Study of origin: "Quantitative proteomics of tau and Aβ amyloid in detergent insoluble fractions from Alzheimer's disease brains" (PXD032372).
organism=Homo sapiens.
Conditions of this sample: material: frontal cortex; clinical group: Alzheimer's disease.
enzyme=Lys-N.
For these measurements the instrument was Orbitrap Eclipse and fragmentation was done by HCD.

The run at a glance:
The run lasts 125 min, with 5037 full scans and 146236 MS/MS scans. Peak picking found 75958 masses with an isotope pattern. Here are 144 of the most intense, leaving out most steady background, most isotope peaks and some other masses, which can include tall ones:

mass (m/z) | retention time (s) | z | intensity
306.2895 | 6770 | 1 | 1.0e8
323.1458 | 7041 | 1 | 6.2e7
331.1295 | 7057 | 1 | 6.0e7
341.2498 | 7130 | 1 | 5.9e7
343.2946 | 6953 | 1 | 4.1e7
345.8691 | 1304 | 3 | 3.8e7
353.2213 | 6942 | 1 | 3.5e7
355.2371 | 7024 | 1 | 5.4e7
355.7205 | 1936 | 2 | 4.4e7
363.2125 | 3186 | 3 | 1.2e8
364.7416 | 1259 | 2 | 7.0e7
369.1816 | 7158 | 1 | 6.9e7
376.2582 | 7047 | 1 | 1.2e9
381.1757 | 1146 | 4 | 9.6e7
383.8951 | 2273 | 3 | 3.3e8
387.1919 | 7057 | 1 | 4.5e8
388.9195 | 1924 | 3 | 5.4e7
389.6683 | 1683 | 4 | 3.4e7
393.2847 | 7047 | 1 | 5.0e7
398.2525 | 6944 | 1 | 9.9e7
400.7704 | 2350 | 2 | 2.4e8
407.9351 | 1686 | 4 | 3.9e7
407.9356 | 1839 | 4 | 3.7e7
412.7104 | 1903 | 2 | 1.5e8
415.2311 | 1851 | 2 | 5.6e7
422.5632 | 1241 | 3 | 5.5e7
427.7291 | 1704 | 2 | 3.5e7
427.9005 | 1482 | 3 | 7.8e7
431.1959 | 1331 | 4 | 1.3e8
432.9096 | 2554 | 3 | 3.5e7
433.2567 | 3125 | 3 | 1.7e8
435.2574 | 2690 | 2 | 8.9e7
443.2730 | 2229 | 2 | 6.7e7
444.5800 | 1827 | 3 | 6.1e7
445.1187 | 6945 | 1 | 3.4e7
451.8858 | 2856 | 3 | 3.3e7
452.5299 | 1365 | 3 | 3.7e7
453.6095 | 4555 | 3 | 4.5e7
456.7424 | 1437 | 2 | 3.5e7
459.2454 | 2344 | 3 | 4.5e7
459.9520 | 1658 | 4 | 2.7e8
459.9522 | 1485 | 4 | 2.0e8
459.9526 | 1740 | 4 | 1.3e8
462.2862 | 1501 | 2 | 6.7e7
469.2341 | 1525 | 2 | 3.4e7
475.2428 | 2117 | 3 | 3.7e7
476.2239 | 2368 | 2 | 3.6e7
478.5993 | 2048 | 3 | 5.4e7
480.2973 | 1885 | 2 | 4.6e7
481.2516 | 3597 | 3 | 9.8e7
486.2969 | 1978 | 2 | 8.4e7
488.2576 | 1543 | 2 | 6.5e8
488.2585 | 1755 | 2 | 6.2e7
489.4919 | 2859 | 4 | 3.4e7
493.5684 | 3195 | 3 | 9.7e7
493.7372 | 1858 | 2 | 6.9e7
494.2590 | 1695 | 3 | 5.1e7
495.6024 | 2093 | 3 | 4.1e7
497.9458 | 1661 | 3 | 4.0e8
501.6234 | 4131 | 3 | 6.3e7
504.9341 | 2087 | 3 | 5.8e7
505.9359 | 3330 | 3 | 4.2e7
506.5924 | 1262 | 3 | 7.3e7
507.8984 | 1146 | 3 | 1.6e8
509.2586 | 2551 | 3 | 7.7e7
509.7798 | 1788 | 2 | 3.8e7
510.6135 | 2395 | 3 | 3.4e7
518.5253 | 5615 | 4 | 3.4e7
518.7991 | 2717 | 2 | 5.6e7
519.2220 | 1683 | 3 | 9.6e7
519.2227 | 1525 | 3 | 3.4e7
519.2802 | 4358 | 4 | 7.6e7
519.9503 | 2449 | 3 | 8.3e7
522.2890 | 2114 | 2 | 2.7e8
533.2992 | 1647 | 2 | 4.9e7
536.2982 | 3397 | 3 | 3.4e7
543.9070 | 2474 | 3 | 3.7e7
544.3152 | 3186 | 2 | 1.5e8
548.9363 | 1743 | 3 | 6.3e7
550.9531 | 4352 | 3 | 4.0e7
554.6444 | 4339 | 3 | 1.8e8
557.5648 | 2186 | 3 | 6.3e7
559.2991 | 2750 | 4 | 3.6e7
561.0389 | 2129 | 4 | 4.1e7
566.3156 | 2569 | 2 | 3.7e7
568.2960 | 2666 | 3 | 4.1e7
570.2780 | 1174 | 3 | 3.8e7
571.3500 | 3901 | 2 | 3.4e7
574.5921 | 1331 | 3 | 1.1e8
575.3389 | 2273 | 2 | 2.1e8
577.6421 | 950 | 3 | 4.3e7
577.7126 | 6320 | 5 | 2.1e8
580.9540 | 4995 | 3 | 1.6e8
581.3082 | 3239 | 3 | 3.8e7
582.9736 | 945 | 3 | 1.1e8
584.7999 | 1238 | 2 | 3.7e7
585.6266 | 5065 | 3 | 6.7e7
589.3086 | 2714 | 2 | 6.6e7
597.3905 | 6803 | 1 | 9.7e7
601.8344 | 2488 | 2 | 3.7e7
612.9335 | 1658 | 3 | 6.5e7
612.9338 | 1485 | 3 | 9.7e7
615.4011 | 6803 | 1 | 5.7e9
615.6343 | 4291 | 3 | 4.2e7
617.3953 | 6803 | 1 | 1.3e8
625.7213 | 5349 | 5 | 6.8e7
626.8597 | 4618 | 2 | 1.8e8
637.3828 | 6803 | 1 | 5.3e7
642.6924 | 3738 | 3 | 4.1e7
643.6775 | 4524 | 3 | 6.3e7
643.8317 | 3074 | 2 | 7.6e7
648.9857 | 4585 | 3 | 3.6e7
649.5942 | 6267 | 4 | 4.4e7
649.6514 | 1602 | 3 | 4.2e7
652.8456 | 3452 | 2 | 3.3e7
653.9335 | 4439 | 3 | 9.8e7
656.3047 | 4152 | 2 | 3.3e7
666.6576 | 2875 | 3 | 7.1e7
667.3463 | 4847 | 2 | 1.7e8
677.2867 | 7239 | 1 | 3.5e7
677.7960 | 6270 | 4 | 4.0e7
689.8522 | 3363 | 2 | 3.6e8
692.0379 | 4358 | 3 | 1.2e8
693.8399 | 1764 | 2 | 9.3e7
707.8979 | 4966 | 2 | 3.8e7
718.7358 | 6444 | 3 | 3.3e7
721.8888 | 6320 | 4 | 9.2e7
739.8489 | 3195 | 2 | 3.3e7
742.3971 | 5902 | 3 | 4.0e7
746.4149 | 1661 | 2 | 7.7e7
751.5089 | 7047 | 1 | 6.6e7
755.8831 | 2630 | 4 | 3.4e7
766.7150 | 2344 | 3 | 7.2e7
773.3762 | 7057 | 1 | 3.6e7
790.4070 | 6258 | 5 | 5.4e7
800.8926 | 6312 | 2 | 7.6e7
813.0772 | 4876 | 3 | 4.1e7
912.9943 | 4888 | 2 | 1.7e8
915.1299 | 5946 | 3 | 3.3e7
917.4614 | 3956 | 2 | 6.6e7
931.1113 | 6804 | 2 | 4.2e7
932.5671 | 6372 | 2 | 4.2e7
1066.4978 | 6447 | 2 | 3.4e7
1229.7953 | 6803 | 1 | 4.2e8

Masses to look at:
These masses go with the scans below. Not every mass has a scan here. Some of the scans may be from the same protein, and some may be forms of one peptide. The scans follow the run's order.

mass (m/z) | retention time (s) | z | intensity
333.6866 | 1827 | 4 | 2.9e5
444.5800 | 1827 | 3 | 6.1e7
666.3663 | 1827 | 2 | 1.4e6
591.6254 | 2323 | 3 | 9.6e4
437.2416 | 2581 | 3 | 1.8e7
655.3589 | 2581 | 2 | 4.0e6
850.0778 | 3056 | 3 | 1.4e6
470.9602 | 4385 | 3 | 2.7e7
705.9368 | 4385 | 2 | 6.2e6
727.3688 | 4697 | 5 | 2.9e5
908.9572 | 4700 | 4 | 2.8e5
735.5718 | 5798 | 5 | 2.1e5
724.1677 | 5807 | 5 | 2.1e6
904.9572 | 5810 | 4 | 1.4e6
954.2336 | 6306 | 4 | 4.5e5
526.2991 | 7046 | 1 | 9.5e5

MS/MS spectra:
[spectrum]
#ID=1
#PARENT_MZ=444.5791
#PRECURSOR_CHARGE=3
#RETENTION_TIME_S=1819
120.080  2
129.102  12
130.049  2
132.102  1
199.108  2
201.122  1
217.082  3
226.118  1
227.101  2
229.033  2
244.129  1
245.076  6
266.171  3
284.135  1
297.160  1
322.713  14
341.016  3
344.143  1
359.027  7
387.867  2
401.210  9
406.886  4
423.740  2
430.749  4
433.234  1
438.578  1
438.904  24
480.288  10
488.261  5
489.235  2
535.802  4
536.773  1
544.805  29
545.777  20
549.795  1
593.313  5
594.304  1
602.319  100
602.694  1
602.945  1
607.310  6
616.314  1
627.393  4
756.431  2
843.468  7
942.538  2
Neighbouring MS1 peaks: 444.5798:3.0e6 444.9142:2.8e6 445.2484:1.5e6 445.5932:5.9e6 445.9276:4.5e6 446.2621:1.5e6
What it could be: {"KDEVSESRRLL": "99%"}
Marked peaks:
602.32 → y10++
544.81 → y9++
438.90 → precursor-NH3+++
322.71 → y5++
480.29 → y8++
843.47 → y7-NH3
245.08 → int. DE
593.31 → y10-H2O++
430.75 → y7++
535.80 → y9-H2O++
627.39 → y5-NH3
217.08 → int. SE
942.54 → y8-NH3
756.43 → y6-NH3
227.10 → b2-NH3
226.12 → b2-H2O
438.58 → precursor-H2O+++
244.13 → b2
132.10 → y1
344.14 → int. DEV

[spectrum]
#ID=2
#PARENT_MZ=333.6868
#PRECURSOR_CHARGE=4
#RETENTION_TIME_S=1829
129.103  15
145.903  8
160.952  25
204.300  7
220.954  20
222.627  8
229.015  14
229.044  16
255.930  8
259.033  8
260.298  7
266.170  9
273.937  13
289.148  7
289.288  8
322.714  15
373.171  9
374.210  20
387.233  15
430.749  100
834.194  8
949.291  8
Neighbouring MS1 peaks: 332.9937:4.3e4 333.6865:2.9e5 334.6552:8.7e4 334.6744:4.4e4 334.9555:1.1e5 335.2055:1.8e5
What it could be: {"KDEVSESRRLL": "90%"}
Marked peaks:
430.75 → y7++
322.71 → y5++
387.23 → y6++
373.17 → b3

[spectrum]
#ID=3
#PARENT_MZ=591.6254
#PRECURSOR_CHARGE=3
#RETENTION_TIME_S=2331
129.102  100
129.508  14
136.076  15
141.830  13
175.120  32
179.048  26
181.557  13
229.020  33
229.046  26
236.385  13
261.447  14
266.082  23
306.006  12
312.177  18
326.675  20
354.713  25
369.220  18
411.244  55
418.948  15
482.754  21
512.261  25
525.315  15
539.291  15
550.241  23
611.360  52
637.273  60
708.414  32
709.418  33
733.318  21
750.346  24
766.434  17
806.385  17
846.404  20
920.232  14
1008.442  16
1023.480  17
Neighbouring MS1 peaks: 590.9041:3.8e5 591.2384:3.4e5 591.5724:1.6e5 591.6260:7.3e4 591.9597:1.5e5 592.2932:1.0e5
What it could be: {"KLTDHGLEEISSC(+57.02)RQ": "90%"}
Marked peaks:
637.27 → y5
512.26 → b9++
550.24 → y4
326.68 → b6++
1008.44 → y8

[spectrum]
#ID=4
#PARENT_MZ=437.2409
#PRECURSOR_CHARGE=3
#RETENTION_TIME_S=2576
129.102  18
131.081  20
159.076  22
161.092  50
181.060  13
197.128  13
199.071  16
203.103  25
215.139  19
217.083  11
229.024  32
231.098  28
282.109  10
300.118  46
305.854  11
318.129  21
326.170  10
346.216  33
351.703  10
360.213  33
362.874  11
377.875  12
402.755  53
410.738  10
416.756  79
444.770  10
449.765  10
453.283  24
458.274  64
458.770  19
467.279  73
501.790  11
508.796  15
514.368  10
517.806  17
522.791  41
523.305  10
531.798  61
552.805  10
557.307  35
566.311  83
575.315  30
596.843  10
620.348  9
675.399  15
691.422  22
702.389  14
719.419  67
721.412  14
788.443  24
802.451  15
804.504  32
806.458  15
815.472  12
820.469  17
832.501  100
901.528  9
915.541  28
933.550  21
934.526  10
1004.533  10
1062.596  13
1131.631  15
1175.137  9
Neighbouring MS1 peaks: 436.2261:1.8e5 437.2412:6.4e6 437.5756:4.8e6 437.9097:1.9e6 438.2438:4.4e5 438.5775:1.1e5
What it could be: {"KSRFTVLTESAA": "99%"}
Marked peaks:
832.50 → b7
566.31 → b10-H2O++
416.76 → b7++
467.28 → b8++
719.42 → b6
458.27 → b8-H2O++
531.80 → b9++
161.09 → y2
300.12 → int. TES-H2O
522.79 → b9-H2O++
360.21 → b6++
804.50 → a7
575.32 → b10++
231.10 → int. TE
915.54 → b8-H2O
203.10 → int. TE-CO
159.08 → int. SA
691.42 → a6
933.55 → b8
318.13 → int. TES
131.08 → int. SA-CO
458.77 → b8-NH3++
215.14 → int. LT
199.07 → int. ES-H2O
702.39 → b6-NH3
1062.60 → b9
197.13 → int. LT-H2O
815.47 → b7-NH3
217.08 → int. ES
351.70 → b6-NH3++
620.35 → b5

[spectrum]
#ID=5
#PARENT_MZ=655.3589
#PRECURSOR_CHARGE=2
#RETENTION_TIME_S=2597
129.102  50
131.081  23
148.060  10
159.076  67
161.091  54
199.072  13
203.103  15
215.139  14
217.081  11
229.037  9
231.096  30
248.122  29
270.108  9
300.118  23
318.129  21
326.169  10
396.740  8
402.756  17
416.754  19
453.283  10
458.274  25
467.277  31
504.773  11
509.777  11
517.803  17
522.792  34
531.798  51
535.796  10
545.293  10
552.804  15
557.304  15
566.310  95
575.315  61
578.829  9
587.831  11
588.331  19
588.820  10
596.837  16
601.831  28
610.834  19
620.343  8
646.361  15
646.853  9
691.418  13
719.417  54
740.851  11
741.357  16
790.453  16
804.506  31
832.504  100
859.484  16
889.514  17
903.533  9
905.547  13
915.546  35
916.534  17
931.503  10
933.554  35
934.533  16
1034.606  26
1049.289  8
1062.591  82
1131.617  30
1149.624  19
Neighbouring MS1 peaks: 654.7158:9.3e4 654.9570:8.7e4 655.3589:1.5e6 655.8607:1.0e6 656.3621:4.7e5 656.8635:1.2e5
Same neutral mass as scan 4, in a different charge state and at about the same time. The peaks in common include that scan's b7, b7++, b8, b8++, b9, b9++, b10++ and y2.
What it could be: {"KSRFTVLTESAA": "99%"}
Marked peaks:
832.50 → b7
566.31 → b10-H2O++
1062.59 → b9
159.08 → int. SA
575.32 → b10++
161.09 → y2
719.42 → b6
531.80 → b9++
915.55 → b8-H2O
933.55 → b8
522.79 → b9-H2O++
467.28 → b8++
804.51 → a7
1131.62 → b10-H2O
231.10 → int. TE
248.12 → y3
601.83 → b11-H2O++
458.27 → b8-H2O++
131.08 → int. SA-CO
300.12 → int. TES-H2O
318.13 → int. TES
610.83 → b11++
1149.62 → b10
416.75 → b7++
203.10 → int. TE-CO
215.14 → int. LT
199.07 → int. ES-H2O
905.55 → a8
691.42 → a6
217.08 → int. ES
620.34 → b5

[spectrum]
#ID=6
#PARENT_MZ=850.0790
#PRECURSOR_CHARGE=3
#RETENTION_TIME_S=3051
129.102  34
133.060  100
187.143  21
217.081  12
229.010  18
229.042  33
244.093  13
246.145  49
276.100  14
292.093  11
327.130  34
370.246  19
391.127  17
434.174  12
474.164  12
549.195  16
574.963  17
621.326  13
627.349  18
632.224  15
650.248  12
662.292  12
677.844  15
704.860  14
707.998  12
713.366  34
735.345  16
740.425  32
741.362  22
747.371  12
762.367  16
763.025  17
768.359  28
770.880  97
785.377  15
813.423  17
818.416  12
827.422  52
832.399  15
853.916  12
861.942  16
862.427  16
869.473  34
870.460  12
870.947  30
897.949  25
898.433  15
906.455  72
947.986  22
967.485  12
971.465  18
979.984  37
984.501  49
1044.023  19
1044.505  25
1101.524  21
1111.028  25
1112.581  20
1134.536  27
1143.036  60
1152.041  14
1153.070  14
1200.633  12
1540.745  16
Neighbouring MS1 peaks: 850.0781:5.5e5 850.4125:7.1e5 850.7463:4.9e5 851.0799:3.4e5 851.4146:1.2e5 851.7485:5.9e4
What it could be: {"KQLQELEDKQNADISAM(+15.99)QDTIN": "99%"}
Marked peaks:
133.06 → y1
770.88 → b13++
906.46 → b16++
1143.04 → b20-H2O++
827.42 → b14++
984.50 → b8
246.15 → y2
979.98 → b17++
713.37 → b12++
869.47 → b7
740.43 → b6
870.95 → b15++
897.95 → b16-NH3++
1101.52 → b19++
1112.58 → b9
370.25 → b3
1044.02 → b18++
971.47 → b17-NH3++
627.35 → b5
391.13 → int. M(+15.99)QD
1540.75 → b13
762.37 → b13-NH3++
861.94 → b15-H2O++
862.43 → b15-NH3++
677.84 → b11++
276.10 → int. M(+15.99)Q
1152.04 → b20++
704.86 → b12-NH3++
244.09 → int. QD
217.08 → int. DT
967.49 → b8-NH3
818.42 → b14-H2O++

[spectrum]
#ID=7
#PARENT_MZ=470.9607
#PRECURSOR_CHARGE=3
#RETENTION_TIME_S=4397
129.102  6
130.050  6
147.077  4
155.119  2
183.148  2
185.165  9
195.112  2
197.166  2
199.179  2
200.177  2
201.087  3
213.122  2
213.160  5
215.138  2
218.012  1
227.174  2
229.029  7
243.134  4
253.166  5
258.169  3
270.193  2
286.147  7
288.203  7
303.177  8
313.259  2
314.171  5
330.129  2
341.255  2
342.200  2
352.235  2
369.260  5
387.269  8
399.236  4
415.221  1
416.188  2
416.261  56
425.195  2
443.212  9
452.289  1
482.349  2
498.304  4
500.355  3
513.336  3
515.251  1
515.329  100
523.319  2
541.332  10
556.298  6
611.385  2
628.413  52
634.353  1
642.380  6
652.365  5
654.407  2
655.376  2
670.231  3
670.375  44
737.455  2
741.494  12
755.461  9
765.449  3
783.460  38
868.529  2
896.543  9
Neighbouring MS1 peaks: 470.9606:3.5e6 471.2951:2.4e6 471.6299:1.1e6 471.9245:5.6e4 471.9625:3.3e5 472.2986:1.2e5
What it could be: {"KVLEAELLVLRQ": "99%"}
Marked peaks:
515.33 → y4
416.26 → y3
628.41 → y5
670.38 → b6
783.46 → b7
741.49 → y6
541.33 → b5
185.17 → int. VL-CO
755.46 → a7
443.21 → int. LEAE
896.54 → b8
303.18 → y2
286.15 → y2-NH3
130.05 → y1-NH3
642.38 → a6
213.16 → int. VL
369.26 → int. VLR
652.37 → b6-H2O
314.17 → int. LEA
147.08 → y1
399.24 → y3-NH3
498.30 → b9++
243.13 → int. LE
765.45 → b7-H2O
513.34 → a5
258.17 → y4++
201.09 → int. EA
270.19 → int. LR
611.39 → y5-NH3
341.26 → b3
227.17 → int. LL
313.26 → a3
199.18 → int. LL-CO
200.18 → a2
215.14 → int. LE-CO
523.32 → b5-H2O
342.20 → int. VLE
330.13 → int. EAE
452.29 → b4-H2O

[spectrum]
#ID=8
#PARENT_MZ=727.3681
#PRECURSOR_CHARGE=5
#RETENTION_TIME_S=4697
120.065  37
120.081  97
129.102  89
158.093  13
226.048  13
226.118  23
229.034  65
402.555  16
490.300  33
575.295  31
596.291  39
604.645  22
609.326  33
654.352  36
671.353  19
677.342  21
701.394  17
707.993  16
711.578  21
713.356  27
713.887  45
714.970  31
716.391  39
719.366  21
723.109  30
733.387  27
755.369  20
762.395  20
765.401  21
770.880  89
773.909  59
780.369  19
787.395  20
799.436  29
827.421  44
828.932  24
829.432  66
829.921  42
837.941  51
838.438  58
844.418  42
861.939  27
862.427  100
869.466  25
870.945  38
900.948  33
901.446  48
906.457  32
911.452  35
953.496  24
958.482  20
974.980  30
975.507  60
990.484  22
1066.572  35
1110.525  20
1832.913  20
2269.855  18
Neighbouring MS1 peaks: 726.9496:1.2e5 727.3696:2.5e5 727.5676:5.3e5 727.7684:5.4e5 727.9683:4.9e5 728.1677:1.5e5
Relative to scan 6, this peptide measures about 1084.59 Da heavier. The peaks in common include that scan's b7, b12++, b13++, b14++, b15++ and b16++.
What it could be: {"KQLQELEDKQNADISAM(+15.99)QDTINKLENELRTT": "99%"}
Marked peaks:
862.43 → y7
120.08 → b2-H2O++
770.88 → b13++
829.43 → y14-NH3++
975.51 → y8
773.91 → y13++
838.44 → y14++ iso1
837.94 → y14++
827.42 → b14++
844.42 → y7-H2O
716.39 → y12++
870.95 → b15++
120.07 → y1
911.45 → y15++
490.30 → y4
609.33 → y10++
906.46 → b16++
733.39 → y6
713.36 → b12++
861.94 → b15-H2O++
869.47 → b7
828.93 → y14-H2O++
990.48 → y17++
604.65 → b16+++
765.40 → y13-NH3++
958.48 → y8-NH3

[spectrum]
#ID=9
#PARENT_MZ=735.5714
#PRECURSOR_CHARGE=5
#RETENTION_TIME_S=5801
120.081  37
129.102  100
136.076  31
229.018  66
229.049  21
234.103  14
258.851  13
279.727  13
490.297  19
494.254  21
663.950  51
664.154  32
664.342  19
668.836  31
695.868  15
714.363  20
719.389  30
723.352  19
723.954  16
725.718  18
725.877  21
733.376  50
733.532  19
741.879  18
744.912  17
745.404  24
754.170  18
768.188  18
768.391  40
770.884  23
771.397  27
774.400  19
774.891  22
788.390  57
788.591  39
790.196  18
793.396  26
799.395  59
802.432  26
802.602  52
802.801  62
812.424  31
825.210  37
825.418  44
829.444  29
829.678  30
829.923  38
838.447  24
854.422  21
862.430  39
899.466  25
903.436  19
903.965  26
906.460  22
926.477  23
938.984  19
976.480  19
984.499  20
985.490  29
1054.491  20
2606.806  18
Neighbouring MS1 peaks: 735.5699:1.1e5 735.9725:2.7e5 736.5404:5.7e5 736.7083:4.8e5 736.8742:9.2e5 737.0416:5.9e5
What it could be: {"KQLQELEDK(+57.02)QNADISAMQDTINKLENELRTT": "25%", "KQLQELEDKQNADISAMQDTINK(+57.02)LENELRTT": "5%", "anything else": "70%"}
The doubt is over which residue is modified.
Marked peaks for the first candidate:
799.40 → b13++
733.38 → y6
862.43 → y7
120.08 → b2-H2O++
899.47 → b15++
984.50 → b8
938.98 → y16++
490.30 → y4
741.88 → b12++

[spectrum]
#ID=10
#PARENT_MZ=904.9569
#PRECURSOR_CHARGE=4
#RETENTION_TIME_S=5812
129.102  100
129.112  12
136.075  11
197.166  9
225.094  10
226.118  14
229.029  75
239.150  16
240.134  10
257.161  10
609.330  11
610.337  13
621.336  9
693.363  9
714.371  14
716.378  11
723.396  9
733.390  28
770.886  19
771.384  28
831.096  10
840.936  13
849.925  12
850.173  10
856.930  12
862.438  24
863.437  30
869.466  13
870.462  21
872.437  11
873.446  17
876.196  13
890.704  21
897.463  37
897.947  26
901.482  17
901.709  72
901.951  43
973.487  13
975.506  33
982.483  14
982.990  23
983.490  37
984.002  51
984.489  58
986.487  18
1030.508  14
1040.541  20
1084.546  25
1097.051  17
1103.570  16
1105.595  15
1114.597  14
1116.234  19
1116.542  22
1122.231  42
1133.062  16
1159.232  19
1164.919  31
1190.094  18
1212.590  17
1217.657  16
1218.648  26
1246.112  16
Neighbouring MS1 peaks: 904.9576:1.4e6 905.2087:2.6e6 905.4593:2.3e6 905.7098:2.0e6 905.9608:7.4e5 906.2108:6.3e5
Against scan 8, the neutral mass is about 16.01 Da lighter. Shared peaks include scan 8's b7, b13++, y6, y7, y8 and y10++. Moved by the same mass, divided by the ion's charge: that scan's y17++ to 982.48.
What it could be: {"KQLQELEDKQNADISAMQDTINKLENELRTT": "90%"}
Marked peaks:
984.49 → b8
897.46 → b16-H2O++
983.49 → y17++ iso2
975.51 → y8
771.38 → b13++ iso1
733.39 → y6
897.95 → b16-NH3++
862.44 → y7
982.99 → y17++ iso1
770.89 → b13++
1217.66 → y10
239.15 → b2-H2O
1030.51 → y18-NH3++
982.48 → y17++
869.47 → b7
973.49 → y17-H2O++
129.11 → R immonium
609.33 → y10++
257.16 → b2
240.13 → b2-NH3
723.40 → b6-NH3

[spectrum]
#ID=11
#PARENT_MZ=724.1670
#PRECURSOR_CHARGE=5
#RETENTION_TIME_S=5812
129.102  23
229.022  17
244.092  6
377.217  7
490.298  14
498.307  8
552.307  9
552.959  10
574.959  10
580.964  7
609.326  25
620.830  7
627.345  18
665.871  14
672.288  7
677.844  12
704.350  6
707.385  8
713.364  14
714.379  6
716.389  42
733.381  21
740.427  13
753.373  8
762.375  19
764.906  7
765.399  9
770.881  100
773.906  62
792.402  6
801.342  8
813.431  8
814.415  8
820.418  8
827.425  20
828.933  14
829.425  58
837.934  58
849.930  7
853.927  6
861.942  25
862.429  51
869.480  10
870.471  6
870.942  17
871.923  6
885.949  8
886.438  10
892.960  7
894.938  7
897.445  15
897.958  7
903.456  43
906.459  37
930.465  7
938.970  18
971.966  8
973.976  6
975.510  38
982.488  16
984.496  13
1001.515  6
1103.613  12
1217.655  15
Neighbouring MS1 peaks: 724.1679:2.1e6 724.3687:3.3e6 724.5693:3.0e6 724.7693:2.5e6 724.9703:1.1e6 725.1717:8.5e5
The same neutral mass as scan 10, at another charge and at about the same time. Shared peaks include that scan's b8, b13++, y6, y7, y8, y10, y10++ and y17++.
What it could be: {"KQLQELEDKQNADISAMQDTINKLENELRTT": "99%"}
Marked peaks:
770.88 → b13++
773.91 → y13++
829.43 → y14-NH3++
837.93 → y14++
862.43 → y7
903.46 → y15++
716.39 → y12++
975.51 → y8
906.46 → b16++
861.94 → b15-H2O++
609.33 → y10++
733.38 → y6
827.43 → b14++
762.38 → b13-NH3++
938.97 → y16++
627.35 → b5
870.94 → b15++
982.49 → y17++
1217.66 → y10
897.45 → b16-H2O++
713.36 → b12++
490.30 → y4
665.87 → y11++
828.93 → y14-H2O++
984.50 → b8
740.43 → b6
677.84 → b11++
1103.61 → y9
869.48 → b7
765.40 → y13-NH3++
552.31 → y9++
707.39 → y12-H2O++
498.31 → b4
971.97 → b17++
377.22 → y3
897.96 → b16-NH3++
764.91 → y13-H2O++
580.96 → b15+++
894.94 → y15-NH3++
930.47 → y16-NH3++
620.83 → b10++
973.98 → y17-NH3++
244.09 → int. QD

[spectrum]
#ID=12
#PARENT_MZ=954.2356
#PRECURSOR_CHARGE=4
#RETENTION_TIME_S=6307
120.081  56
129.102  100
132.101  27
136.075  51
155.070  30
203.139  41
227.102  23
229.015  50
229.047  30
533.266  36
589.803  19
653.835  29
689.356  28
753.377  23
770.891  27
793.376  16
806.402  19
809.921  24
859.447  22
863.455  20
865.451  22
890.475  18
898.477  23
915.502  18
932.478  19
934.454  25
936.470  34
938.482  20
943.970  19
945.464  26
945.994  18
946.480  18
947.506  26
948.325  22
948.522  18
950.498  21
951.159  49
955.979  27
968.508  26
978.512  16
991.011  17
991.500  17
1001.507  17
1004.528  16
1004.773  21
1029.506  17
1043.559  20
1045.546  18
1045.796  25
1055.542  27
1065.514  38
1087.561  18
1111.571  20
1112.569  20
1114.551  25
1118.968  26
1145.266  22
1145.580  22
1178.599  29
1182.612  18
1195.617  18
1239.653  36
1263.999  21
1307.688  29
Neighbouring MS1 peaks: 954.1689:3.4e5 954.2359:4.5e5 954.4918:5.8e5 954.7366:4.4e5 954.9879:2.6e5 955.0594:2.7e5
What it could be: {"KVHEEEIAELQAQIQYAQISVEM(+15.99)DVTKPDLSAAL at M+1": "90%"}
Marked peaks:
136.08 → Y immonium
203.14 → y2
1065.51 → b9
533.27 → b9++
936.47 → b8
1178.60 → b10
653.84 → b11++
689.36 → b12++
132.10 → y1
809.92 → b14++
898.48 → y9-NH3
753.38 → b13++
865.45 → b7
1145.58 → y21-H2O++
1112.57 → y11-NH3
1111.57 → b19++
589.80 → b10++
943.97 → y18-NH3++
1195.62 → b21-H2O++
946.48 → b16-H2O++
915.50 → y9
991.01 → b17++

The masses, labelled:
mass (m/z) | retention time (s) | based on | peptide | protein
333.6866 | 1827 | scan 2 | KDEVSESRRLL | NEFL
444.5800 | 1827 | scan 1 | KDEVSESRRLL | NEFL
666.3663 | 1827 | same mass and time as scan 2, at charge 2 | KDEVSESRRLL | NEFL
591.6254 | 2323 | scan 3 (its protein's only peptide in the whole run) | KLTDHGLEEISSC(+57.02)RQ | STAMBP (rests on one peptide)
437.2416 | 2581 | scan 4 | KSRFTVLTESAA | NEFL
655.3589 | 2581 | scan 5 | KSRFTVLTESAA | NEFL
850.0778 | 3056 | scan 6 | KQLQELEDKQNADISAM(+15.99)QDTIN | NEFL
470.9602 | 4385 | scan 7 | KVLEAELLVLRQ | NEFL
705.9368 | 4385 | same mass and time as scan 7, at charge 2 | KVLEAELLVLRQ | NEFL
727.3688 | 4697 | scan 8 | KQLQELEDKQNADISAM(+15.99)QDTINKLENELRTT | NEFL
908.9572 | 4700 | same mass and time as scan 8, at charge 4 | KQLQELEDKQNADISAM(+15.99)QDTINKLENELRTT | NEFL
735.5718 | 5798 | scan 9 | KQLQELEDK(+57.02)QNADISAMQDTINKLENELRTT (only a guess) | NEFL, if the peptide is right
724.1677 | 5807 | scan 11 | KQLQELEDKQNADISAMQDTINKLENELRTT | NEFL
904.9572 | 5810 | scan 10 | KQLQELEDKQNADISAMQDTINKLENELRTT | NEFL
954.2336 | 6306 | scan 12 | KVHEEEIAELQAQIQYAQISVEM(+15.99)DVTKPDLSAAL at M+1 | NEFL
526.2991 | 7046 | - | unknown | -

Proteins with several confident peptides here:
- Scans 1, 2, 4, 5, 6, 7, 8, 10, 11 and 12: 6 peptides of Neurofilament light polypeptide (NEFL, P07196). These scans cover residues 116-127, 225-258, 281-292, 302-312 and 331-361 of its 543 residues. Scan 9 may belong here too.